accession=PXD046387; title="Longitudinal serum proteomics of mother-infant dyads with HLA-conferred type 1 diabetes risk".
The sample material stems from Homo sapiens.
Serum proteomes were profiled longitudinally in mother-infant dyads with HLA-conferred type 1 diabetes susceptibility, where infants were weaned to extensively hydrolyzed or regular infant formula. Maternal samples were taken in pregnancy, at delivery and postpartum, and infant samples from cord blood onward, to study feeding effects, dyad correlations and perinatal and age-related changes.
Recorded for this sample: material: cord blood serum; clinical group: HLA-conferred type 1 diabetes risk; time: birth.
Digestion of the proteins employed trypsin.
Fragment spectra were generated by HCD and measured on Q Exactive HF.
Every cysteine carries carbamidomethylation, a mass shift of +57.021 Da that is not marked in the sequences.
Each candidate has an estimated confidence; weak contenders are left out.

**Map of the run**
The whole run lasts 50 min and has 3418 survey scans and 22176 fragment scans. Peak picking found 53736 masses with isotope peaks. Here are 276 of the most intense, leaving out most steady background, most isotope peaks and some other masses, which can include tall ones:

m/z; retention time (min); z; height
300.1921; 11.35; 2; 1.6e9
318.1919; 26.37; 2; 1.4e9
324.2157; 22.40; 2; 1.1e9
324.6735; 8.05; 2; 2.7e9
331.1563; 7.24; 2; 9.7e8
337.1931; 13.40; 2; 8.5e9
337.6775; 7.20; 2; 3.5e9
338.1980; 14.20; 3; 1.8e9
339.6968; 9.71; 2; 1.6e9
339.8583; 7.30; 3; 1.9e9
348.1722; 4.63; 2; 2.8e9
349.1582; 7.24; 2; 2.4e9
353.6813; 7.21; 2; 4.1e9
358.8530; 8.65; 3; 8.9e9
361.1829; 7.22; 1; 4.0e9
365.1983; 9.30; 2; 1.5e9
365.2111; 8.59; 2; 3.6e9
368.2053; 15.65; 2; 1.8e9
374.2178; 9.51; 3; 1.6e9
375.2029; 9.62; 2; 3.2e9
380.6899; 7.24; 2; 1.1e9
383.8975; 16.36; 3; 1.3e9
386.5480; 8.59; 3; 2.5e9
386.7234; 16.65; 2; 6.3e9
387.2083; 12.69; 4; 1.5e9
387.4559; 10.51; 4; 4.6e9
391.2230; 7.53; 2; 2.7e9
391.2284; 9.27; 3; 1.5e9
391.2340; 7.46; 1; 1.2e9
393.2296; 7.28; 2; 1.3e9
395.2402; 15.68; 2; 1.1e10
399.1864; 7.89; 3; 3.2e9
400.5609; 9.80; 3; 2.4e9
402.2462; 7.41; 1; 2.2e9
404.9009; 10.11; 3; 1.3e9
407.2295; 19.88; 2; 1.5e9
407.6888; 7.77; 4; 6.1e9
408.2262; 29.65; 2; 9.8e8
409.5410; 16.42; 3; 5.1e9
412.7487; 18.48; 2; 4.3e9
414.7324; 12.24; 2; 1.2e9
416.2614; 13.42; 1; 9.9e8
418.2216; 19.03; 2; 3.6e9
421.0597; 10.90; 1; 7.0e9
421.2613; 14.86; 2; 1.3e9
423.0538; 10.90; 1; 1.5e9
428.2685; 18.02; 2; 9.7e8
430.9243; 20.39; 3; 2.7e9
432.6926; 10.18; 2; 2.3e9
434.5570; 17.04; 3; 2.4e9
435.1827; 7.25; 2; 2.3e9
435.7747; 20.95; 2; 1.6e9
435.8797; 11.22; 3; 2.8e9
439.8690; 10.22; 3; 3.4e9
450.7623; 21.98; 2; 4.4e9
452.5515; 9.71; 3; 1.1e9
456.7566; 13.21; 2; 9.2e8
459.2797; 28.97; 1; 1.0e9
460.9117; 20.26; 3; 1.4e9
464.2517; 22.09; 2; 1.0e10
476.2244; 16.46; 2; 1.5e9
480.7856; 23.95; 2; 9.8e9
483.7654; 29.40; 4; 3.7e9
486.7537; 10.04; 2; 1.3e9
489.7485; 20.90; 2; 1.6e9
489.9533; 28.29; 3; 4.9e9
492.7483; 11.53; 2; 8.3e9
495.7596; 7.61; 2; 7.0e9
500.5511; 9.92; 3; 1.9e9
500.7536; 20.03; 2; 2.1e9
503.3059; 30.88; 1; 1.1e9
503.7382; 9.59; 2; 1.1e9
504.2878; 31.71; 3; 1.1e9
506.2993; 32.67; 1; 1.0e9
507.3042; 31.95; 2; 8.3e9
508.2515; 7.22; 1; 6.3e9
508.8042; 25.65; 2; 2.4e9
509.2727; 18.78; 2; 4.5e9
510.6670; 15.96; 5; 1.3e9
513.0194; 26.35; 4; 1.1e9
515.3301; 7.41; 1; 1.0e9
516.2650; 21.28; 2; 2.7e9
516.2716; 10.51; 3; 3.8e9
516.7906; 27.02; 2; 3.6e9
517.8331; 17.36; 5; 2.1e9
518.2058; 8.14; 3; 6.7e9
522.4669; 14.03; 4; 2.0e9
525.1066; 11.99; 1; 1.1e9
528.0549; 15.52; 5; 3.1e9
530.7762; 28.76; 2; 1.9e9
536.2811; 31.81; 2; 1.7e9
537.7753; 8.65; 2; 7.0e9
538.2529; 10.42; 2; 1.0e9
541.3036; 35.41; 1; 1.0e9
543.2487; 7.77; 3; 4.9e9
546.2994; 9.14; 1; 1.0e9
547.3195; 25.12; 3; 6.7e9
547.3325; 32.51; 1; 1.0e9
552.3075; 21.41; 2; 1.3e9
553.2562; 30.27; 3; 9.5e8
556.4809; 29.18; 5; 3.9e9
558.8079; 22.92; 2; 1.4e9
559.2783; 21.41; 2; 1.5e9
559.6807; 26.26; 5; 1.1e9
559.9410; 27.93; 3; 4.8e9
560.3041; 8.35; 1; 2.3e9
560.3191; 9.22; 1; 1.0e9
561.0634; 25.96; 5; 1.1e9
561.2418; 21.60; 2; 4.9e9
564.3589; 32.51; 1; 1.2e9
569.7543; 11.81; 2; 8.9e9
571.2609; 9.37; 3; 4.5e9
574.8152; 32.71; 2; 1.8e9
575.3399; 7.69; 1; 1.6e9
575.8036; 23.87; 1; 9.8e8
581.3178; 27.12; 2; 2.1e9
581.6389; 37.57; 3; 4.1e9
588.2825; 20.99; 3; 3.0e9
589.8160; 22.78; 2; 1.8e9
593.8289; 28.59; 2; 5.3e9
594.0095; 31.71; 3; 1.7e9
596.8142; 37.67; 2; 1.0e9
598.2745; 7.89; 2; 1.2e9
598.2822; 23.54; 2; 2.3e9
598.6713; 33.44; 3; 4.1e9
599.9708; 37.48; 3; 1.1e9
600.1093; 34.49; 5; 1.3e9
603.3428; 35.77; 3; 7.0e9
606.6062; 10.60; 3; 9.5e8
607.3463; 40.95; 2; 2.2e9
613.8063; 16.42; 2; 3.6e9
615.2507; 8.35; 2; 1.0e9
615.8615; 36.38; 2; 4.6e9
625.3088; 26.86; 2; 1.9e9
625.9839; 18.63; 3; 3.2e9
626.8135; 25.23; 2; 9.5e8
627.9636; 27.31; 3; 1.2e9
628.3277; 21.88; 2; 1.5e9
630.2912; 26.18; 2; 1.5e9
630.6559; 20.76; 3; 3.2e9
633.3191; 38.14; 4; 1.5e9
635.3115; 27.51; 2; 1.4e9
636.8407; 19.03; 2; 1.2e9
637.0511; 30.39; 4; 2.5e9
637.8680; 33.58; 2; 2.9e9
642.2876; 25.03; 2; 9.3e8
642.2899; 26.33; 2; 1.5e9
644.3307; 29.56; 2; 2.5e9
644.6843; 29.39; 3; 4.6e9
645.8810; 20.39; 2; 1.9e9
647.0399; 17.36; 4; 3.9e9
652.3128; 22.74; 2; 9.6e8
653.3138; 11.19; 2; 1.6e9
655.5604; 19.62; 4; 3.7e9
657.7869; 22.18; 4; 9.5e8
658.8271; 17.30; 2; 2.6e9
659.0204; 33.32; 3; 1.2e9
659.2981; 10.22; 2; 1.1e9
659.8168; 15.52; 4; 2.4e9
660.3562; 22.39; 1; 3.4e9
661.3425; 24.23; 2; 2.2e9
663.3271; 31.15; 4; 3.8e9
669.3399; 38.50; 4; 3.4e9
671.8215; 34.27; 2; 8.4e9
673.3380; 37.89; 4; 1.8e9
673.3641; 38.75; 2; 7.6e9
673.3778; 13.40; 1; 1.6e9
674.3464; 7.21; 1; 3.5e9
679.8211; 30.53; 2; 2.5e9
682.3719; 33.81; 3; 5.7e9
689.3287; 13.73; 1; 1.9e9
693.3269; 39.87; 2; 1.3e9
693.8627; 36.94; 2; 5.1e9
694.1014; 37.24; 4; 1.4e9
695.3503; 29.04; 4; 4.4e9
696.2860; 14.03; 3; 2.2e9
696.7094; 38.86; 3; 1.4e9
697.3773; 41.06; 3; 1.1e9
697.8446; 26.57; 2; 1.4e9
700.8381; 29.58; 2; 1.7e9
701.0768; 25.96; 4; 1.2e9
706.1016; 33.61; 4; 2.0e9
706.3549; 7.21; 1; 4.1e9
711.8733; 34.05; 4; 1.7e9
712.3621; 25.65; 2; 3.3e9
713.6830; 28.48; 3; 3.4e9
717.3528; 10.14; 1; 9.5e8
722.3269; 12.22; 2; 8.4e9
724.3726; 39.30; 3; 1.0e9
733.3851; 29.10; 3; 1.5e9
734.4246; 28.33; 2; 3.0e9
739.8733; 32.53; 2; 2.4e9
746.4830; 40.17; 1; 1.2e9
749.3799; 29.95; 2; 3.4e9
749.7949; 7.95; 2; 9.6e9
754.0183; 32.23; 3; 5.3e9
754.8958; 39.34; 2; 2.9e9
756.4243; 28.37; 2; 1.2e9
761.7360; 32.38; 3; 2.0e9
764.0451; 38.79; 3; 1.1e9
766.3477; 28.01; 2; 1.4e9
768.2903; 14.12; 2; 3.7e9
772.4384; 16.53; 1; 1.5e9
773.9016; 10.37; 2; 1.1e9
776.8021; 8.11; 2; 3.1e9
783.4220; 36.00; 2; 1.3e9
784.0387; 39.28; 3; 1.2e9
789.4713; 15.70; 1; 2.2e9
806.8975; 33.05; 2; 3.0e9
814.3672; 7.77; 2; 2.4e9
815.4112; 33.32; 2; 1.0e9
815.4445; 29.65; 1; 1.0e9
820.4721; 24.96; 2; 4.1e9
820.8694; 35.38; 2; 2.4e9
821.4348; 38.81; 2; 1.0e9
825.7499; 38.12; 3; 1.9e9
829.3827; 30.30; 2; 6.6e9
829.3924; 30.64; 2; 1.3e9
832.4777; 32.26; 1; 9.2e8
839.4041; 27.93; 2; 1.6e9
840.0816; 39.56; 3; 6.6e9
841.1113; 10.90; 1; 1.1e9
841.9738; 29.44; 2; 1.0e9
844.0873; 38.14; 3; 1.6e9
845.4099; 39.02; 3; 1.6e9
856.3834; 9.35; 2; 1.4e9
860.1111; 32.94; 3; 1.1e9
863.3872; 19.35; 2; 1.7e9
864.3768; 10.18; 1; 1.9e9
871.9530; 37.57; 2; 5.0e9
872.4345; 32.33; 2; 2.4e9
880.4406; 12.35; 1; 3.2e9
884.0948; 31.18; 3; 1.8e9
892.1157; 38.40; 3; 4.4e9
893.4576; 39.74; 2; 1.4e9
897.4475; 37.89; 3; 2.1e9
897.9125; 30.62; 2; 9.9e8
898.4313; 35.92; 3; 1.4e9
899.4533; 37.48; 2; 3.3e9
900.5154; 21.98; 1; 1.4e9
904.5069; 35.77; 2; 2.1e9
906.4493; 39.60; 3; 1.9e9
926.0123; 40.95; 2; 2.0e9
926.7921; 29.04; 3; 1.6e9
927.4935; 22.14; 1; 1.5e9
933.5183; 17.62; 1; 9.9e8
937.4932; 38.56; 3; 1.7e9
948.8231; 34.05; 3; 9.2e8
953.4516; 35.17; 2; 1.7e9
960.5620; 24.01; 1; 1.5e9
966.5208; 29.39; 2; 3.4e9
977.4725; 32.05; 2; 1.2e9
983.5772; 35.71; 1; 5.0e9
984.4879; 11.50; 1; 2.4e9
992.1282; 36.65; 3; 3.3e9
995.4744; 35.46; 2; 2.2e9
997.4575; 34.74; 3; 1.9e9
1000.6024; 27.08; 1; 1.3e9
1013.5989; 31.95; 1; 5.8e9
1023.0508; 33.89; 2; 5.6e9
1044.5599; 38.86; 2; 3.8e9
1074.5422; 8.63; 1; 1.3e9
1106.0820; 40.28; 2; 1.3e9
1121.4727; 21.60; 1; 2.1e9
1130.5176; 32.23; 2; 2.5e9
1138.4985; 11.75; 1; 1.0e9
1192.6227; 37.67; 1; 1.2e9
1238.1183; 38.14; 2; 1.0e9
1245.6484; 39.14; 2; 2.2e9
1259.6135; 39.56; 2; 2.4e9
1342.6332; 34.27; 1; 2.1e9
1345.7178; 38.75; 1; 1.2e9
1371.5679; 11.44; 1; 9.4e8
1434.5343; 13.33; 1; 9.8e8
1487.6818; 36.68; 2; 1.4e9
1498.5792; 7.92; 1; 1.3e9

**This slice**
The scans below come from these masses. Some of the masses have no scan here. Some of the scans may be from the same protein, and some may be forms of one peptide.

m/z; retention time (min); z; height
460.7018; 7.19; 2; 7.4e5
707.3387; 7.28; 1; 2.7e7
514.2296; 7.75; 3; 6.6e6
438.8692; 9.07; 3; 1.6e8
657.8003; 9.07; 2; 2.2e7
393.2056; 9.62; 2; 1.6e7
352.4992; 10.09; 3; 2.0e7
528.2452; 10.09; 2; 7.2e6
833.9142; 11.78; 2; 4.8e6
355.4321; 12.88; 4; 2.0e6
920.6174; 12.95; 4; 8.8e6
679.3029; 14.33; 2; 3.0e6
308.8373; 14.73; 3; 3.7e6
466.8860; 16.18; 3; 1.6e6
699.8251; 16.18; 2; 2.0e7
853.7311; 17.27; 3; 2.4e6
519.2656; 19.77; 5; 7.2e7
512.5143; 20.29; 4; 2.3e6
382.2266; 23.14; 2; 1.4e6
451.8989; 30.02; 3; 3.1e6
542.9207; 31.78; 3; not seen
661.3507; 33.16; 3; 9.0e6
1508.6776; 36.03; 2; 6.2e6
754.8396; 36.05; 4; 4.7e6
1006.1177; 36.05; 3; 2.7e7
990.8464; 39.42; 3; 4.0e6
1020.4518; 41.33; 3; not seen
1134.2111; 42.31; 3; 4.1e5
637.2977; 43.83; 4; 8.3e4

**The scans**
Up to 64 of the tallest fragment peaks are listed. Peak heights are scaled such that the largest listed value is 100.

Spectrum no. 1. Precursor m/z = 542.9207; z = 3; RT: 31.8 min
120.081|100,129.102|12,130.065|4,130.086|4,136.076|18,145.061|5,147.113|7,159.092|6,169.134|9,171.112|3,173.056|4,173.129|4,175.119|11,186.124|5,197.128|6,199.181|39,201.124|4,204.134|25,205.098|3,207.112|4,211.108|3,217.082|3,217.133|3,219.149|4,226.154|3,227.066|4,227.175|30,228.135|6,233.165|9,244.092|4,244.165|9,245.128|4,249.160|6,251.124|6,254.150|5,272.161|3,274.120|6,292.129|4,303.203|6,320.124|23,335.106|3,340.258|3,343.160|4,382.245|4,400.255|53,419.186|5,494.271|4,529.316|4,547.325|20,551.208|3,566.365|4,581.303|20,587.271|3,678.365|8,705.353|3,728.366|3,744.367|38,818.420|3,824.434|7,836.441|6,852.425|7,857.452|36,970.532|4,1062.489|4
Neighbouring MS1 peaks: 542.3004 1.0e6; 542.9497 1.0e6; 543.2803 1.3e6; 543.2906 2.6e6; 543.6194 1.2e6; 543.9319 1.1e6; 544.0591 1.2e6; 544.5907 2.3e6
Peak labels: y1 147.113; y2 204.134; y3 303.203; y4 400.255; y5 547.325; y6 678.365; y8 836.441; b2 173.056; b3 320.124; y1-H2O 129.102; y1-NH3 130.086; y2-H2O 186.124; y4-H2O 382.245; y8-H2O 818.420; y10-H2O 1062.489; a2 145.061; a3 292.129; internal PV-CO 169.134; internal PV 197.128; internal GF 205.098; internal FP-CO 217.133; internal VQ 228.135; internal QD 244.092; internal FP 245.128; internal PVG 254.150; internal VQD 343.160; immonium F 120.081
Peptide matches:
- DGFVQDEGTMFPVGK (0.99)
Source protein: Complement component C7 (C7, P10643)

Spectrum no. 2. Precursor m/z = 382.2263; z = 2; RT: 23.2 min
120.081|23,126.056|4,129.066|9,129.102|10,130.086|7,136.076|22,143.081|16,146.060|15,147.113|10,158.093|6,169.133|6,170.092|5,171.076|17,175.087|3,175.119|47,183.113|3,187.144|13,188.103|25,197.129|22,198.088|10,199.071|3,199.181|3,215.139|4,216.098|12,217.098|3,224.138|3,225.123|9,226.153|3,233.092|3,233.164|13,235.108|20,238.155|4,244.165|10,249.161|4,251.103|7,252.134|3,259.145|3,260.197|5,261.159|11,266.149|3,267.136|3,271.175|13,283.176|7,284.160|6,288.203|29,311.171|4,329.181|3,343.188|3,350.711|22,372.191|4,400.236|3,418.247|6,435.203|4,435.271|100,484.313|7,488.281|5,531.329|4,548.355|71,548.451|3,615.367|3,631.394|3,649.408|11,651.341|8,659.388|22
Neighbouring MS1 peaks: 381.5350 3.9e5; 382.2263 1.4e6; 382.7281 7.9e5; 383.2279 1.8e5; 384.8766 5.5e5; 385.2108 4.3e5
Peak labels: y1 175.119; y2 288.203; y3 435.271; y4 548.355; b3 216.098; b4 329.181; y1-NH3 158.093; y2-NH3 271.175; y3-NH3 418.247; y4-NH3 531.329; b3-H2O 198.088; b4-H2O 311.171; a3 188.103; internal IF-CO 233.164; internal IF 261.159; immonium F 120.081
Peptide matches:
- ASGIFLR (0.75)
- AVASFLR (0.05)
- other (0.20)
More than one sequence is compatible with the scan.
Source protein: F-box only protein 10 (FBXO10, Q9UK96), if the peptide is right

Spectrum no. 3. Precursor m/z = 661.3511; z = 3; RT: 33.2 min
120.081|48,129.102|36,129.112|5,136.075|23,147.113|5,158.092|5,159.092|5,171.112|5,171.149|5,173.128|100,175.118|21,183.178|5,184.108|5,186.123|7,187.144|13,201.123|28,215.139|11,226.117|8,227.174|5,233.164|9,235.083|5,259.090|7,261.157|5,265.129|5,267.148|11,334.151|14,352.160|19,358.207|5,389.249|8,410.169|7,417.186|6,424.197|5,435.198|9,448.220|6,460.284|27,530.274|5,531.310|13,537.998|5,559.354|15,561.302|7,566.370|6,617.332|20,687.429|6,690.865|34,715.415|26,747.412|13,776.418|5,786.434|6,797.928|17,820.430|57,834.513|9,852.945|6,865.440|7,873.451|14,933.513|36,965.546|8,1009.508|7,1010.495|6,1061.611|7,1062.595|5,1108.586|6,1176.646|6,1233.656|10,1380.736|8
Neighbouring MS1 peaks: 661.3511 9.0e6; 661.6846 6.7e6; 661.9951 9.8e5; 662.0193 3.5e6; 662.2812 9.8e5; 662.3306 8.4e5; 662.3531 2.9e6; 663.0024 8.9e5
Peak labels: y1 175.118; y3 389.249; y4 460.284; y5 559.354; y7 820.430; y10 1233.656; y10²⁺ 617.332; b15²⁺ 852.945; y1-NH3 158.092; y3-H2O²⁺ 186.123; b3-H2O 267.148; immonium F 120.081; immonium R 129.112
Peptide matches:
- QVGFIDSEKRM(ox)NVALTR with an M+2 precursor (0.75)
- other (0.25)
Source protein: 5'-3' DNA helicase ZGRF1 (ZGRF1, Q86YA3), if the peptide is right

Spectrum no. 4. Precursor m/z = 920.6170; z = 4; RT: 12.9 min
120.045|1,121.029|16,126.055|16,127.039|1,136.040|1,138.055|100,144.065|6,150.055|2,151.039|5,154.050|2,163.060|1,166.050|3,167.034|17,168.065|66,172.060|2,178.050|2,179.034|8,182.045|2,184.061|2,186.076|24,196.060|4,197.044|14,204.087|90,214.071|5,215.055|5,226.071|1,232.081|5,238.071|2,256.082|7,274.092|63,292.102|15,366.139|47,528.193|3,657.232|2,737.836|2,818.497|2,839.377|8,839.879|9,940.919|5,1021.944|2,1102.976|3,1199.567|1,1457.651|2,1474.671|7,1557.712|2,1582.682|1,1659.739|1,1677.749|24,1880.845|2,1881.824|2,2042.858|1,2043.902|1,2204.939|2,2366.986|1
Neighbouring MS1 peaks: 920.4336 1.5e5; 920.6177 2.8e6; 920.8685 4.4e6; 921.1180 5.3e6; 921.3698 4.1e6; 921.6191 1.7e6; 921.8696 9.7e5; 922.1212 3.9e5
Peak labels: -
Peptide matches: no reliable match

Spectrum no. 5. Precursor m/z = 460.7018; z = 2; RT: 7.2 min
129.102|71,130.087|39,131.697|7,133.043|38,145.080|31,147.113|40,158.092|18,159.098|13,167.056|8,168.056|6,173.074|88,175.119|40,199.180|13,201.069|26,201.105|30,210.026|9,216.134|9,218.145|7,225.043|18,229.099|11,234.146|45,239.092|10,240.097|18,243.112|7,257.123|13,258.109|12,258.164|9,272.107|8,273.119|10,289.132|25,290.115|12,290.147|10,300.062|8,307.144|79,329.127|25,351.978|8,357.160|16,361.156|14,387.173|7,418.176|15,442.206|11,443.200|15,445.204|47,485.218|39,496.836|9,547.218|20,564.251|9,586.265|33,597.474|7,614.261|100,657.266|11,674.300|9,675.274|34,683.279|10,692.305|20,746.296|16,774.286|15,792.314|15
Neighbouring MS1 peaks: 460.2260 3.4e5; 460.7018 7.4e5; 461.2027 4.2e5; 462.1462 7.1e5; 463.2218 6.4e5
Peak labels: -
Peptide matches: not identified

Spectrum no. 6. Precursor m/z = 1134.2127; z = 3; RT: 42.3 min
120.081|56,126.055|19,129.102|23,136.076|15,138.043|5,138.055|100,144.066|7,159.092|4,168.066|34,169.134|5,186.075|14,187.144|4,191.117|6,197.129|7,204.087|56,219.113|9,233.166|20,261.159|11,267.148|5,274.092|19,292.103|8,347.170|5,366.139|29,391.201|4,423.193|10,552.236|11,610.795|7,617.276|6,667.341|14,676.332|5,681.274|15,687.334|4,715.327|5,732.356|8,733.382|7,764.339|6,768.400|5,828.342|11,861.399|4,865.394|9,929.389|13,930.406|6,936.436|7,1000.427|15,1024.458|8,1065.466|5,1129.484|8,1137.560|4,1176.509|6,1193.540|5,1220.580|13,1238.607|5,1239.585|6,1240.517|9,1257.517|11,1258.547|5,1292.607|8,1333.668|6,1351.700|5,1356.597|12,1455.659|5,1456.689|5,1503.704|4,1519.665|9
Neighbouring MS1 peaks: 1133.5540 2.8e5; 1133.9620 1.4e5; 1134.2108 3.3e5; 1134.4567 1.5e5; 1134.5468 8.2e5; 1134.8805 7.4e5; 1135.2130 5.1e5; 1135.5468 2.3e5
Peak labels: y3 423.193; y4 552.236; y5 681.274; y6 828.342; y7 929.389; y8 1000.427; y9 1129.484; y10 1257.517; y11 1356.597; y12 1519.665; b2 261.159; b6 732.356; b7 861.399; b8 1024.458; b9 1137.560; b10 1238.607; b11 1351.700; y1-H2O 129.102; y5-CH4SO 617.276; y7-CH4SO 865.394; y8-CH4SO 936.436; y9-CH4SO 1065.466; y10-CH4SO 1193.540; y10-NH3 1240.517; y11-CH4SO 1292.607; y12-CH4SO 1455.659; b6-NH3 715.327; b10-H2O 1220.580; b11-H2O 1333.668; a2 233.166; internal FAQ 347.170; internal QYV 391.201; immonium F 120.081; immonium Y 136.076
Peptide matches:
- FIEDNIEYITIIAFAQYVQEATFEEM(ox)EK (0.99)
Source protein: Afamin (AFM, P43652)

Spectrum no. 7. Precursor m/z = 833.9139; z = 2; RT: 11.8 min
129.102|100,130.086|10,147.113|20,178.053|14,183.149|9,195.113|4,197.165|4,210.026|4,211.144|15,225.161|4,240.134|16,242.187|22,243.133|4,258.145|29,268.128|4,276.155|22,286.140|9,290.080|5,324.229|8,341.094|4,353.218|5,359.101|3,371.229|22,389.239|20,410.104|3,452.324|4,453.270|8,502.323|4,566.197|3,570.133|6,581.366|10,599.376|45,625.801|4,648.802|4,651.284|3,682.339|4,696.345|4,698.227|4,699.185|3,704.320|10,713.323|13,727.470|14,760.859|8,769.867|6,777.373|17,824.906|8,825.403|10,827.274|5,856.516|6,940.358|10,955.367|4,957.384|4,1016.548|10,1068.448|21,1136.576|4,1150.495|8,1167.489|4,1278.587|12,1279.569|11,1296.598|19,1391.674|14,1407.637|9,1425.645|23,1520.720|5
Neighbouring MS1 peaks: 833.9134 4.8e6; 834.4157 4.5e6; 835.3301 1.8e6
Peak labels: y1 147.113; y3 389.239; y4 502.323; y5 599.376; y13²⁺ 769.867; b2 258.145; b9 1068.448; b11 1278.587; b12 1407.637; b12²⁺ 704.320; b13 1520.720; b13²⁺ 760.859; y1-H2O 129.102; y1-NH3 130.086; y2-H2O 242.187; y3-H2O 371.229; y5-H2O 581.366; y12-H2O 1391.674; y12-H2O²⁺ 696.345; b2-H2O 240.134; precursor-H2O²⁺ 824.906; precursor-NH3²⁺ 825.403; internal PLEL 453.270
Peptide matches:
- KEYEQSESSPLELK (0.35)
- other (0.65)

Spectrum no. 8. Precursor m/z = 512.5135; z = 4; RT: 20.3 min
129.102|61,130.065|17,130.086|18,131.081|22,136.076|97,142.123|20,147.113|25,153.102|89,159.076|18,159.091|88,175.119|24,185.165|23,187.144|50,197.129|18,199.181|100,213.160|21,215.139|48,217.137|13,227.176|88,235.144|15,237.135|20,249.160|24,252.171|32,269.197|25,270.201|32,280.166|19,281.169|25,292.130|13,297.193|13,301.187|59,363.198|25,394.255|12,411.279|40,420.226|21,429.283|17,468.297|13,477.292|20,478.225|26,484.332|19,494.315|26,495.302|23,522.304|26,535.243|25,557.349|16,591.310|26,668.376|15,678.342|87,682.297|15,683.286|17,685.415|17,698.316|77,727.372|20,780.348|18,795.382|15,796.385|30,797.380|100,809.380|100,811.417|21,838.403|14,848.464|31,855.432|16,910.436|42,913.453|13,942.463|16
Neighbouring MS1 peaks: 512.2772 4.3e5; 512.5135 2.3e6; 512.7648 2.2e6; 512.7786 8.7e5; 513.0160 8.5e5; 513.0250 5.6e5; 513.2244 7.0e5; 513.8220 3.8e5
Peak labels: y1 147.113; y3 301.187; y4 429.283; y7 848.464; b2 159.076; y1-H2O 129.102; y1-NH3 130.086; y6-NH3 668.376; b16-H2O²⁺ 913.453; b17-NH3²⁺ 942.463; a2 131.081; immonium Y 136.076; immonium W 159.091
Peptide matches:
- ASQGIRN(deam)DLGWYQQKPGK (0.75)
- ASQ(deam)GIRNDLGWYQQKPGK (0.15)
Source protein: Immunoglobulin kappa variable 1-6 (IGKV1-6, A0A0C4DH72) (or a close relative)

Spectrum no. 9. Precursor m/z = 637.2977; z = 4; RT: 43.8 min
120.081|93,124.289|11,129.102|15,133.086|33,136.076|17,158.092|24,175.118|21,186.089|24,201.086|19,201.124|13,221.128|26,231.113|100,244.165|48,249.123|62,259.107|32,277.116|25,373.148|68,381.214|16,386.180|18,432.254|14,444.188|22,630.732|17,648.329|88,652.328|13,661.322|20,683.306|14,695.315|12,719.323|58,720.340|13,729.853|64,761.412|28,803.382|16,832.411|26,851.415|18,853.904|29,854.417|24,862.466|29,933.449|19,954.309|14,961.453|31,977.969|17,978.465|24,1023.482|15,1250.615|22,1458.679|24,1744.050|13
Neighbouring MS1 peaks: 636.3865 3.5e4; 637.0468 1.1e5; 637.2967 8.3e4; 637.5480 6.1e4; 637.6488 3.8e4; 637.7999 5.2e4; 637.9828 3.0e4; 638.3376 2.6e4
Peak labels: -
Peptide matches: no reliable match

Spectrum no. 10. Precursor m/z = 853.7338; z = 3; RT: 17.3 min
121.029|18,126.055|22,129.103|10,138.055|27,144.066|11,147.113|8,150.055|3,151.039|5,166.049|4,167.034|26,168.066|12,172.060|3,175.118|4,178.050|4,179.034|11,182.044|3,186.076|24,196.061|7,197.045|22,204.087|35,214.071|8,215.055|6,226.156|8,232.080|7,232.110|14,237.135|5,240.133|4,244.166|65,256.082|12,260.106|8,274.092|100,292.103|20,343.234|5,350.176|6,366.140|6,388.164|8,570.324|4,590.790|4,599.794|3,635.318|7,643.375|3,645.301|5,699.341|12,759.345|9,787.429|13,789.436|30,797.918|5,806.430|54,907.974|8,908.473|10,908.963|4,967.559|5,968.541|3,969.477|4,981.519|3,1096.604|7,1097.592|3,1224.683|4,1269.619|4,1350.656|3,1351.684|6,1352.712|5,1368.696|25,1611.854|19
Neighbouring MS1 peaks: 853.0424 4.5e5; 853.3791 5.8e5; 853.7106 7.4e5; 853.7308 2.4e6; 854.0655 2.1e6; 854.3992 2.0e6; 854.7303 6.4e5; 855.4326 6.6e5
Peak labels: y1 147.113; y2 244.166; y3 343.234; y6 643.375; y9 967.559; y10 1096.604; y11 1224.683; b2 260.106; b3 388.164; b5 645.301; b6 759.345; b8 969.477; b10²⁺ 599.794; b11 1269.619; b11²⁺ 635.318; b12 1368.696; y1-H2O 129.103; y2-H2O 226.156; b10-H2O²⁺ 590.790; a2 232.110; ox HexNAc fragment 138.055; ox HexNAc fragment 144.066; ox HexNAc-2H2O 168.066; ox HexNAc-H2O 186.076; ox HexNAc 204.087; ox NeuAc-H2O 274.092; ox NeuAc 292.103; ox HexHexNAc 366.140; Y0²⁺ 806.430; Y1²⁺ 907.974; Y0 1611.854; Y1²⁺ isotope 908.473
Peptide matches:
- CVQKENPLT(O-HexNAc1Hex1NeuAc2)QAVPK (0.90)
Source protein: Complement component C7 (C7, P10643)

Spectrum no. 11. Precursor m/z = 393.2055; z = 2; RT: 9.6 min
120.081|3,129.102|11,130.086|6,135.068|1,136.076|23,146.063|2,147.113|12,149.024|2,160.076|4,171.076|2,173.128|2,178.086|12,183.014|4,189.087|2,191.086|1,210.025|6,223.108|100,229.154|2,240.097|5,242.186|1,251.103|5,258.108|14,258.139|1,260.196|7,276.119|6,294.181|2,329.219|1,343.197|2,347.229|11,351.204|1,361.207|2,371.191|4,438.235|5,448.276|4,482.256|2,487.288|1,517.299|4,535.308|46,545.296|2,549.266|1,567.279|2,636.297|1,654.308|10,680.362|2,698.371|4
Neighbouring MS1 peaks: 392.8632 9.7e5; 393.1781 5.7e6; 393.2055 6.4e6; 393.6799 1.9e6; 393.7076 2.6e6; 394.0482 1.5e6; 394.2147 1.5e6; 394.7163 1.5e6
Peak labels: y1 147.113; y2 260.196; y3 347.229; y4 448.276; y5 535.308; y6 698.371; b2 251.103; y1-H2O 129.102; y1-NH3 130.086; y2-H2O 242.186; y3-H2O 329.219; y5-H2O 517.299; y6-H2O 680.362; a2 223.108; internal ST-H2O 171.076; internal ST 189.087; internal STS-H2O 258.108; internal STS 276.119; immonium Y 136.076
Peptide matches:
- SYSTSLK (0.99)
Source protein: Immunoglobulin heavy variable 2-26 (IGHV2-26, A0A0B4J1V2)
Likely co-fragmented peptide: MSESGFK (2+), giving y2 294.181; y3 351.204; y4 438.235; y5 567.279; y6 654.308

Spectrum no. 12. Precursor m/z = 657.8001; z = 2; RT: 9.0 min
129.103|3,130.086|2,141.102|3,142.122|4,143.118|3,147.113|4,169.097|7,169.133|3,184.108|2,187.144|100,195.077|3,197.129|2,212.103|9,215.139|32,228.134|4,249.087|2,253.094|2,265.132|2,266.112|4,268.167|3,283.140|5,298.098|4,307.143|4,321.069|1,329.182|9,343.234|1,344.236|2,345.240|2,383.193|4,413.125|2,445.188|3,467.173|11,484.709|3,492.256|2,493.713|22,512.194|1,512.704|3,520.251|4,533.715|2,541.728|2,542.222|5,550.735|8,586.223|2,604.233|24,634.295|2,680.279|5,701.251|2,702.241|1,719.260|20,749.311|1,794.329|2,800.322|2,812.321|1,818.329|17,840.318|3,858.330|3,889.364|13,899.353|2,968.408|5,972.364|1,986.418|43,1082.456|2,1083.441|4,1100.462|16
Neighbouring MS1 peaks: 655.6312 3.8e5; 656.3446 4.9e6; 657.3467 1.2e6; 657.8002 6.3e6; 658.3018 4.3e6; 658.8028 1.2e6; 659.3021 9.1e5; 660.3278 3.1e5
Peak labels: y1 147.113; y2 307.143; y3 467.173; y4 604.233; y5 719.260; y6 818.329; y7 889.364; y7²⁺ 445.188; y8 986.418; y8²⁺ 493.713; y9 1100.462; y9²⁺ 550.735; b2 215.139; b3 329.182; y1-H2O 129.103; y1-NH3 130.086; y4-H2O 586.223; y5-H2O 701.251; y5-NH3 702.241; y6-H2O 800.322; y8-H2O 968.408; y8-H2O²⁺ 484.709; y9-H2O 1082.456; y9-NH3 1083.441; y9-H2O²⁺ 541.728; y9-NH3²⁺ 542.222; b2-H2O 197.129; a2 187.144; internal PA-CO 141.102; internal PA 169.097; internal NP-CO 184.108; internal NP 212.103; internal IN 228.134; internal DH 253.094; internal PAV 268.167; internal NPA 283.140; internal HC 298.098; internal CC 321.069; internal PAVD 383.193; internal DHC 413.125; internal VDHC 512.194; internal PAVDH 520.251; internal PAVDHC 680.279
Peptide matches:
- TINPAVDHCCK (0.99)
Source protein: Afamin (AFM, P43652)

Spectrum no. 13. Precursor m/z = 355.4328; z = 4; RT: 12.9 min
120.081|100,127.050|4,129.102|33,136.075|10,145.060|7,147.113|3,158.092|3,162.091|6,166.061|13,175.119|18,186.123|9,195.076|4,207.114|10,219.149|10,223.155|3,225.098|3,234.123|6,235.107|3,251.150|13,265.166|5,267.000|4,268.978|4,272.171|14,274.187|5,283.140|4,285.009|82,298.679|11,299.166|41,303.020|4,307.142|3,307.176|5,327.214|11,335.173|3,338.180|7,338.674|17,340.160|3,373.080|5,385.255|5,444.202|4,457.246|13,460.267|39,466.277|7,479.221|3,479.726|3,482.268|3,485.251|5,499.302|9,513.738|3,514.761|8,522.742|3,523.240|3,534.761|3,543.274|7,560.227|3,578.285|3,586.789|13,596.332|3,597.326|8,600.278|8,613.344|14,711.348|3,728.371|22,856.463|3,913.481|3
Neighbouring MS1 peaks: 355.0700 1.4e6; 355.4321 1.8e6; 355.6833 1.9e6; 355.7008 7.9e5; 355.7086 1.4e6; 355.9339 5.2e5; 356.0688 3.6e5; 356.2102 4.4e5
Peak labels: -
Peptide matches: unassigned

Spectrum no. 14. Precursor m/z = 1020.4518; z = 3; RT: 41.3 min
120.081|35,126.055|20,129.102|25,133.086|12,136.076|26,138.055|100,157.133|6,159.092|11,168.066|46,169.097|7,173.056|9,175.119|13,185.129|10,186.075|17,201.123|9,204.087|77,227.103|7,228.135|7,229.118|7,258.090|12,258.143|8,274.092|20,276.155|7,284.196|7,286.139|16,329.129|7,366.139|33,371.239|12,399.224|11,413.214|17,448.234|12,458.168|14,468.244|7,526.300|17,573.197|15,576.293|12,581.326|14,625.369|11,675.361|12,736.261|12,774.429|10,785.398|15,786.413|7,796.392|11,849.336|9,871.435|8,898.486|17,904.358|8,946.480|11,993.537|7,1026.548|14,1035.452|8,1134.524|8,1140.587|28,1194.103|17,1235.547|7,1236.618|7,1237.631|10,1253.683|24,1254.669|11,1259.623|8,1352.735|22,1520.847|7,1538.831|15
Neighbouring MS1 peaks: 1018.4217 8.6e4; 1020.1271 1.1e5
Peak labels: y1 175.119; y3 448.234; y4 576.293; y5 675.361; y6 774.429; y8 946.480; y10 1235.547; b1 173.056; b2 286.139; b3 399.224; b4-H2O 468.244; b5-H2O 581.326; a2 258.143; immonium Y 136.076
Peptide matches:
- (carb)-ELISLVEDVSSNYDGCCEGDVVQCIR (0.40)
- other (0.60)
Source protein: Afamin (AFM, P43652), if the peptide is right

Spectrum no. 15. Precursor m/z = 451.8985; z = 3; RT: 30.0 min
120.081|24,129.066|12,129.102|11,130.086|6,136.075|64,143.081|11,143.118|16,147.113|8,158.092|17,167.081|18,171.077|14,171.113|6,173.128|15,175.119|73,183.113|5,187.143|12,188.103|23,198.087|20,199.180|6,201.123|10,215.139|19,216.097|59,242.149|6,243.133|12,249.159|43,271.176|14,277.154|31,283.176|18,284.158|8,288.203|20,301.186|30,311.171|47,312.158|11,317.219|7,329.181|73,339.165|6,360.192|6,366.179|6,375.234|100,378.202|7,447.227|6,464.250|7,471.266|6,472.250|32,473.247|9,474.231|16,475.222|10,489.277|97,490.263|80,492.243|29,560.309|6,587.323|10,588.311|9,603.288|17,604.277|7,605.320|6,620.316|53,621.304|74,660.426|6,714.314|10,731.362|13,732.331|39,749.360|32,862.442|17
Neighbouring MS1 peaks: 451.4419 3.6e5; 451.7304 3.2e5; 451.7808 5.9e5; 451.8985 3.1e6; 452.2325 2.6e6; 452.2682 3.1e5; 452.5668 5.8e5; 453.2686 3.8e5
Peak labels: y1 175.119; y2 288.203; y3 375.234; y4 490.263; y5 621.304; y6 749.360; y7 862.442; y10²⁺ 620.316; b2 216.097; b3 329.181; b4 492.243; y1-NH3 158.092; y2-NH3 271.176; y4-H2O 472.250; y5-H2O 603.288; y5-NH3 604.277; y6-NH3 732.331; y6-H2O²⁺ 366.179; b2-H2O 198.087; b3-H2O 311.171; b3-NH3 312.158; b4-H2O 474.231; b4-NH3 475.222; b5-H2O 587.323; a2 188.103; a3 301.186; a4 464.250; internal SL-CO 173.128; internal SL-H2O 183.113; internal TL-CO 187.143; internal SL 201.123; internal TL 215.139; internal LQ 242.149; internal LY-CO 249.159; internal LY 277.154; internal TLY-H2O 360.192; internal TLY 378.202; immonium Y 136.075
Peptide matches:
- NTLYLQMN(deam)SLR (0.50)
- NTLYLQ(deam)MNSLR (0.45)
The doubt is over which residue is modified.
Source protein: Immunoglobulin heavy variable 3-74 (IGHV3-74, A0A0B4J1X5) (or a close relative)

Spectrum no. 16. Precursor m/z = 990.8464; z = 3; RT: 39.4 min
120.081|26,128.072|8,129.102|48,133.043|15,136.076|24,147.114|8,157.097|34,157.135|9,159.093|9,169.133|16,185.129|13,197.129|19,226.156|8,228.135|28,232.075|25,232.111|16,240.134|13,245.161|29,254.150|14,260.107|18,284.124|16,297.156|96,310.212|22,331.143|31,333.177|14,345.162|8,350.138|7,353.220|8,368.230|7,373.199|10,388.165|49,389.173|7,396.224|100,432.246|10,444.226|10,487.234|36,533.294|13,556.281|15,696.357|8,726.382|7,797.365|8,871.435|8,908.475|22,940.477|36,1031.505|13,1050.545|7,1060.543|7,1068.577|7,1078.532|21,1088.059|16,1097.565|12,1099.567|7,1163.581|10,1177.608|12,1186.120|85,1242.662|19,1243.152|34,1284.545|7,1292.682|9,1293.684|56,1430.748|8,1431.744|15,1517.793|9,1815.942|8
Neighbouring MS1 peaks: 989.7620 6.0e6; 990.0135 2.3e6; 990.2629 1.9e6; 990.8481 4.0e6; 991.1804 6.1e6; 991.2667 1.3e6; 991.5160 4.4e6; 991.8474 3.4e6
Peak labels: y1 147.114; y3 333.177; y4 432.246; y5 533.294; y6 696.357; y8 940.477; y9 1068.577; y11 1293.684; y12 1430.748; y13 1517.793; y16 1815.942; y16²⁺ 908.475; y18²⁺ 1031.505; y19²⁺ 1088.059; y21²⁺ 1186.120; y22²⁺ 1242.662; b1 157.097; b2 228.135; b3 388.165; b4 487.234; y21-NH3²⁺ 1177.608; a1 129.102; internal PV-CO 169.133; internal PV 197.129; internal KP 226.156; internal AC 232.075; internal CV-CO 232.111; internal CV 260.107; internal VLP 310.212; internal ACV 331.143; internal ACVL 444.226; internal PVLMD 556.281; immonium F 120.081; immonium C(cam) 133.043; immonium Y 136.076
Peptide matches:
- (carb)-IACVLPVLMDGIQSHPQKPFYTVGEK (0.85)
- other (0.15)
Source protein: Complement component C7 (C7, P10643)

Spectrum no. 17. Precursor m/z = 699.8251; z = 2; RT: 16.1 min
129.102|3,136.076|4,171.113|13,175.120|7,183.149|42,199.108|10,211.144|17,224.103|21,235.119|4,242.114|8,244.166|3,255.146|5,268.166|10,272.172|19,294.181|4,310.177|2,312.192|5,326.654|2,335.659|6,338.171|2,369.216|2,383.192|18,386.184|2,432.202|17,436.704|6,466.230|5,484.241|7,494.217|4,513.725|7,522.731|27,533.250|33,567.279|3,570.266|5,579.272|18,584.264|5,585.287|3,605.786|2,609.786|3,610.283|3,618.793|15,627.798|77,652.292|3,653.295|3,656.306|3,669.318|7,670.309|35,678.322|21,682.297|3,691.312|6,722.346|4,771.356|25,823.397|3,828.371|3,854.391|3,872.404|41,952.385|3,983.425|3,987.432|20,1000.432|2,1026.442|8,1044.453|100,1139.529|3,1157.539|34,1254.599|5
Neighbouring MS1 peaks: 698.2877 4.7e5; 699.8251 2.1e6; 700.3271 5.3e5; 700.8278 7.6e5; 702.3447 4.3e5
Peak labels: y1 175.120; y2 272.172; y3 432.202; y4 533.250; y5 670.309; y6 771.356; y6²⁺ 386.184; y7 872.404; y7²⁺ 436.704; y8 987.432; y8²⁺ 494.217; y9 1044.453; y9²⁺ 522.731; y10 1157.539; y10²⁺ 579.272; y11 1254.599; y11²⁺ 627.798; b2 242.114; y2-NH3 255.146; y7-H2O 854.391; y9-H2O 1026.442; y9-H2O²⁺ 513.725; y10-H2O 1139.529; y10-H2O²⁺ 570.266; y11-H2O²⁺ 618.793; b2-H2O 224.103; b6-H2O 610.283; precursor-NH3²⁺ 691.312; internal LG 171.113; internal PL-CO 183.149; internal PL 211.144; internal PLG 268.166; internal PLGD 383.192; internal PLGDT 484.241; internal PLGDTT 585.287
Peptide matches:
- (carb)-TPLGDTTHTCPR (0.90)
Source protein: Immunoglobulin heavy constant gamma 3 (IGHG3, P01860)

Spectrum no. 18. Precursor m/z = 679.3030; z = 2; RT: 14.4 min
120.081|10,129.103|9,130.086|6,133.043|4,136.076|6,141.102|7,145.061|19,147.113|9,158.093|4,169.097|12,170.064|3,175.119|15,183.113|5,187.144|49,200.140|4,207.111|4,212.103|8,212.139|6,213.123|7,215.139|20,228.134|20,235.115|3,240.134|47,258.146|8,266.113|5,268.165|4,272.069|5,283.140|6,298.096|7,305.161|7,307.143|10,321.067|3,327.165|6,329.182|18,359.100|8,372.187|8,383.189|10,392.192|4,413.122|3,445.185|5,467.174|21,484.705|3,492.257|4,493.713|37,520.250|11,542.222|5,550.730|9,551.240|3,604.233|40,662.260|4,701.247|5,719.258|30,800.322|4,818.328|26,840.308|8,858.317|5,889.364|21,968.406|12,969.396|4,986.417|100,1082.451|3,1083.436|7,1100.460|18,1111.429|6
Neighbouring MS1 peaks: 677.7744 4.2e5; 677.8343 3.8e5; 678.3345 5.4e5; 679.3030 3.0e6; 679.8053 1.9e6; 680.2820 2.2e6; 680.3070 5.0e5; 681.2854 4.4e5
Against scan 12, this peptide measures about 43.01 Da heavier. Shared peaks include scan 12's y5, y6, y7, y7²⁺, y8, y8²⁺, y9 and y9²⁺. Moved by the same mass: that scan's b2 to 258.146, b3 to 372.187.
Peak labels: y1 147.113; y2 307.143; y3 467.174; y4 604.233; y5 719.258; y6 818.328; y7 889.364; y7²⁺ 445.185; y8 986.417; y8²⁺ 493.713; y9 1100.460; y9²⁺ 550.730; b1 145.061; b2 258.146; b3 372.187; y1-H2O 129.103; y1-NH3 130.086; y5-H2O 701.247; y6-H2O 800.322; y8-H2O 968.406; y8-NH3 969.396; y8-H2O²⁺ 484.705; y9-H2O 1082.451; y9-NH3 1083.436; y9-NH3²⁺ 542.222; b2-H2O 240.134; internal PA-CO 141.102; internal PA 169.097; internal IN-CO 200.140; internal NP 212.103; internal IN 228.134; internal PAV 268.165; internal NPA 283.140; internal HC 298.096; internal CC 321.067; internal PAVD 383.189; internal DHC 413.122; internal PAVDH 520.250; immonium C(cam) 133.043
Peptide matches:
- (carb)-TINPAVDHCCK (0.90)
Source protein: Afamin (AFM, P43652)

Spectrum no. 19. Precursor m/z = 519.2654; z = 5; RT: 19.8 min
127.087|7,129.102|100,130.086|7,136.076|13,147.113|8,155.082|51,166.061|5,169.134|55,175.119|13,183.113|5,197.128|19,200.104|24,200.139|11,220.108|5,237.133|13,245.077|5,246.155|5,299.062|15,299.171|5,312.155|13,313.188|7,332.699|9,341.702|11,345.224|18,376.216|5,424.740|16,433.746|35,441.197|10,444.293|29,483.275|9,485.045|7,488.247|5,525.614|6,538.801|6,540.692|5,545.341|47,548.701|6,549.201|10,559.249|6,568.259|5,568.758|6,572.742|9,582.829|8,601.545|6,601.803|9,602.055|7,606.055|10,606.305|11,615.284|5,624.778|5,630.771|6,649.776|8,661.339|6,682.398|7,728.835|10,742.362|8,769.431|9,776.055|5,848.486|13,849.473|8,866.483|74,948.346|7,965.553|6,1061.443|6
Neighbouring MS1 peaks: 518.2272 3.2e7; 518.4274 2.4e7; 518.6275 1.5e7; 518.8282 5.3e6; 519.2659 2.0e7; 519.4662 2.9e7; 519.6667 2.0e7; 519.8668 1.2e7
Peak labels: -
Peptide matches: none found

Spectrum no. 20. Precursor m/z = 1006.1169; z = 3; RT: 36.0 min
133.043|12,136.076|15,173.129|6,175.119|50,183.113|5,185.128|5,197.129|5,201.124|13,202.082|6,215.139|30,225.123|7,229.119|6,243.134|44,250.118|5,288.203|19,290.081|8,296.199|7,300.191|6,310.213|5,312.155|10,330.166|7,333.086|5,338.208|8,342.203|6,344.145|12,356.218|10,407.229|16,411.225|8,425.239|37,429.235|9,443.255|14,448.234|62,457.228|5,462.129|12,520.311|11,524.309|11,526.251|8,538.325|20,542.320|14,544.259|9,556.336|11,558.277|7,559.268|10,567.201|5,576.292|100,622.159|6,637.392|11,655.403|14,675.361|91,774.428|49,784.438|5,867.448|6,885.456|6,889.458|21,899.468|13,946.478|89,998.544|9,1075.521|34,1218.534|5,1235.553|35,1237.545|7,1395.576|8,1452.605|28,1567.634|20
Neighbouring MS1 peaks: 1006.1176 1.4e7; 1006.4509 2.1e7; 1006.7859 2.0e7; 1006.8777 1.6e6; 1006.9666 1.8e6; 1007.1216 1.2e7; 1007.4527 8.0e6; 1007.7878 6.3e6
Peak labels: y1 175.119; y2 288.203; y3 448.234; y4 576.292; y5 675.361; y6 774.428; y7 889.458; y8 946.478; y9 1075.521; y10 1235.553; y11 1395.576; y12 1452.605; y13 1567.634; b2 243.134; b3 356.218; b4 443.255; b5 556.336; b6 655.403; b7 784.438; b8 899.468; b9 998.544; y4-NH3 559.268; y10-NH3 1218.534; b2-H2O 225.123; b3-H2O 338.208; b4-H2O 425.239; b5-H2O 538.325; b6-H2O 637.392; a2 215.139; internal IS-CO 173.129; internal IS-H2O 183.113; internal IS 201.124; internal SN 202.082; internal VE 229.119; internal CE 290.081; internal SLV 300.191; internal DGC 333.086; internal LVE 342.203; internal VED 344.145; internal SLVE 429.235; internal LVED 457.228; internal CEGD 462.129; immonium C(cam) 133.043; immonium Y 136.076
Peptide matches:
- ELISLVEDVSSNYDGCCEGDVVQCIR (0.99)
Source protein: Afamin (AFM, P43652)

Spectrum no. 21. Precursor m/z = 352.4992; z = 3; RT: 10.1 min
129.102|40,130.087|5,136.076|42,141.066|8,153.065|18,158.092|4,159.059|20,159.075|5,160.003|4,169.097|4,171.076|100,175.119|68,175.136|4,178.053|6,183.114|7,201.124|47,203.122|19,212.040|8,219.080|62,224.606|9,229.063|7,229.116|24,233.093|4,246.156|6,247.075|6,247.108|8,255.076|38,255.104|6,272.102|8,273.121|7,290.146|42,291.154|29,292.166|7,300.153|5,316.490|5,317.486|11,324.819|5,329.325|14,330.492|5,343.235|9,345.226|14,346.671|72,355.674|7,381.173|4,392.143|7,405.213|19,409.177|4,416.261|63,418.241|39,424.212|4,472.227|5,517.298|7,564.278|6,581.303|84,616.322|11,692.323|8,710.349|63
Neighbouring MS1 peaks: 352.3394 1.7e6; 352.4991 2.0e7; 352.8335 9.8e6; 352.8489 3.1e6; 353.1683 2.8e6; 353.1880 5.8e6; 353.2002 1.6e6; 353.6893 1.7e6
Peak labels: y1 175.119; y2 290.146; y3 418.241; y4 581.303; y4²⁺ 291.154; y5 710.349; y5²⁺ 355.674; y6²⁺ 405.213; b2 247.075; y1-NH3 158.092; y2-NH3 273.121; y4-NH3 564.278; y5-H2O²⁺ 346.671; b2-H2O 229.063; a2 219.080; internal VE-CO 201.124; internal VE 229.116; internal YK 292.166; immonium Y 136.076
Peptide matches:
- DMVEYKDR (0.99)
Source protein: Afamin (AFM, P43652)

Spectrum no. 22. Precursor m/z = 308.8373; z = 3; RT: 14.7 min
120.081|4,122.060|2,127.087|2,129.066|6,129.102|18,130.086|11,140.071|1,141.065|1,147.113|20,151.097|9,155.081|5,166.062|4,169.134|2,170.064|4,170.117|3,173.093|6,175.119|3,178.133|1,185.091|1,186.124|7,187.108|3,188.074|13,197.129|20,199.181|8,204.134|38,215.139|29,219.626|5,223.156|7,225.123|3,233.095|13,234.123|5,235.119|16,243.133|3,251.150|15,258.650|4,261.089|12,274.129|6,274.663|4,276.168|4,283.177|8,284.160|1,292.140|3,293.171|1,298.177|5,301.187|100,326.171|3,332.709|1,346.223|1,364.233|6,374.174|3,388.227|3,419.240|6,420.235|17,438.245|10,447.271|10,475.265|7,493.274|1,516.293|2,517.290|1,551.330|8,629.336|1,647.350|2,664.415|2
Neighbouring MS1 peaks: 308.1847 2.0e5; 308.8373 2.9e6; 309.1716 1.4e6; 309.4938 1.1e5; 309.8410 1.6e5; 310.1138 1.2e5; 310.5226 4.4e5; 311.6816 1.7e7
Peak labels: y1 147.113; y2 204.134; y3 301.187; y3²⁺ 151.097; y4 438.245; y4²⁺ 219.626; y5 551.330; y5²⁺ 276.168; y6 664.415; y6²⁺ 332.709; b2 261.089; b3 374.174; y1-H2O 129.102; y1-NH3 130.086; y2-H2O 186.124; y2-NH3 187.108; y3-H2O 283.177; y3-NH3 284.160; y4-H2O 420.235; y7-H2O²⁺ 388.227; a2 233.095; internal PG-CO 127.087; internal PG 155.081; internal EI-CO 215.139; internal LH-CO 223.156; internal EI-H2O 225.123; internal HP 235.119; internal EI 243.133; internal LH 251.150; internal HPG 292.140; internal ILH 364.233; internal EILH 493.274
Peptide matches:
- MEILHPGK (0.99)
Source protein: Complement component C6 (C6, P13671)

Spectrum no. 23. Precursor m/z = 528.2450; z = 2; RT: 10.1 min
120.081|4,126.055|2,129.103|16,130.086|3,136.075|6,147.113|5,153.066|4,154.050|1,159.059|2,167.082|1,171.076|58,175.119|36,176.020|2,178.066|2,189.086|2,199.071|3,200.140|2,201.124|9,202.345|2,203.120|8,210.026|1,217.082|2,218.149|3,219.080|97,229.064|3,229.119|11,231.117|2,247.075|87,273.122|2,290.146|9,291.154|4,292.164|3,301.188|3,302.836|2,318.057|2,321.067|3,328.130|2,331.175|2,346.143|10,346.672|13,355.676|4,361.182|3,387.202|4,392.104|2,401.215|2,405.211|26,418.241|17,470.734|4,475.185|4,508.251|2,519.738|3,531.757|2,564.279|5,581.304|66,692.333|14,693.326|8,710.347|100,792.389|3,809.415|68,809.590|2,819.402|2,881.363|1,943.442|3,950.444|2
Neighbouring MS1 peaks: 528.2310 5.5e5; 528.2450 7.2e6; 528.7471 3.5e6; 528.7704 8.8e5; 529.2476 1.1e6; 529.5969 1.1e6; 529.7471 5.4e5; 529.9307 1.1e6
Same neutral mass as scan 21, at another charge and at about the same time. The peaks in common include that scan's y1, y2, y3, y4, y4²⁺, y5, y5²⁺ and y6²⁺.
Peak labels: y1 175.119; y2 290.146; y3 418.241; y4 581.304; y4²⁺ 291.154; y5 710.347; y5²⁺ 355.676; y6 809.415; y6²⁺ 405.211; y7²⁺ 470.734; b2 247.075; b3 346.143; b4 475.185; b7 881.363; y2-NH3 273.122; y3-NH3 401.215; y4-NH3 564.279; y5-H2O 692.333; y5-NH3 693.326; y5-H2O²⁺ 346.672; y6-NH3 792.389; b2-H2O 229.064; b3-H2O 328.130; a2 219.080; internal VE-CO 201.124; internal MV-CO 203.120; internal VE 229.119; internal MV 231.117; internal YK 292.164; immonium Y 136.075
Peptide matches:
- DMVEYKDR (0.99)
Source protein: Afamin (AFM, P43652)

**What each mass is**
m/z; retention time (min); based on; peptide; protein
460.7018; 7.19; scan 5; no label; -
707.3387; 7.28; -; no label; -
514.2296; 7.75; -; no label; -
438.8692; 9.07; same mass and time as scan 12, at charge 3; TINPAVDHCCK; AFM
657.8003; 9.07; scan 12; TINPAVDHCCK; AFM
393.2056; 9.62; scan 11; SYSTSLK; IGHV2-26
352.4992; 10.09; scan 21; DMVEYKDR; AFM
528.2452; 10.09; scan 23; DMVEYKDR; AFM
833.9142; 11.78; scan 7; KEYEQSESSPLELK (only a guess); -
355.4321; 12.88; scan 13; no label; -
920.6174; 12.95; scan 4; no label; -
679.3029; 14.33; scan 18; (carb)-TINPAVDHCCK; AFM
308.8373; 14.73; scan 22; MEILHPGK; C6
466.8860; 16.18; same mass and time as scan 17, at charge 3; (carb)-TPLGDTTHTCPR; IGHG3
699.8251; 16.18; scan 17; (carb)-TPLGDTTHTCPR; IGHG3
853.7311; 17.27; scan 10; CVQKENPLT(O-HexNAc1Hex1NeuAc2)QAVPK; C7
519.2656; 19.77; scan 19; no label; -
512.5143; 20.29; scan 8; ASQGIRN(deam)DLGWYQQKPGK (uncertain); IGKV1-6 (or a close relative)
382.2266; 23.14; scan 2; ASGIFLR (uncertain); FBXO10, if the peptide is right
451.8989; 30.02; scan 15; NTLYLQMN(deam)SLR (site uncertain); IGHV3-74 (or a close relative)
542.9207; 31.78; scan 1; DGFVQDEGTMFPVGK; C7
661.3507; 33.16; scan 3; QVGFIDSEKRM(ox)NVALTR with an M+2 precursor (uncertain); ZGRF1, if the peptide is right
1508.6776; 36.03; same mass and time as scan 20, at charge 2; ELISLVEDVSSNYDGCCEGDVVQCIR; AFM
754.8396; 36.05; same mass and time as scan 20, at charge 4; ELISLVEDVSSNYDGCCEGDVVQCIR; AFM
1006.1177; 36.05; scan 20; ELISLVEDVSSNYDGCCEGDVVQCIR; AFM
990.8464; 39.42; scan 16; (carb)-IACVLPVLMDGIQSHPQKPFYTVGEK; C7
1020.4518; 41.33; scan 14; (carb)-ELISLVEDVSSNYDGCCEGDVVQCIR (only a guess); AFM, if the peptide is right
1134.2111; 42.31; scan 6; FIEDNIEYITIIAFAQYVQEATFEEM(ox)EK; AFM
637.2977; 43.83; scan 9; no label; -

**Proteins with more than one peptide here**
- Scans 1, 10 and 16: 3 peptides of Complement component C7 (C7, P10643). These scans cover residues 579-593, 629-654 and 688-701 of its 843 residues.
- Scans 6, 12, 18, 20, 21 and 23: 4 peptides of Afamin (AFM, P43652). These scans cover residues 38-65, 69-76, 254-279 and 490-500 of its 599 residues. Scan 14 may belong here too.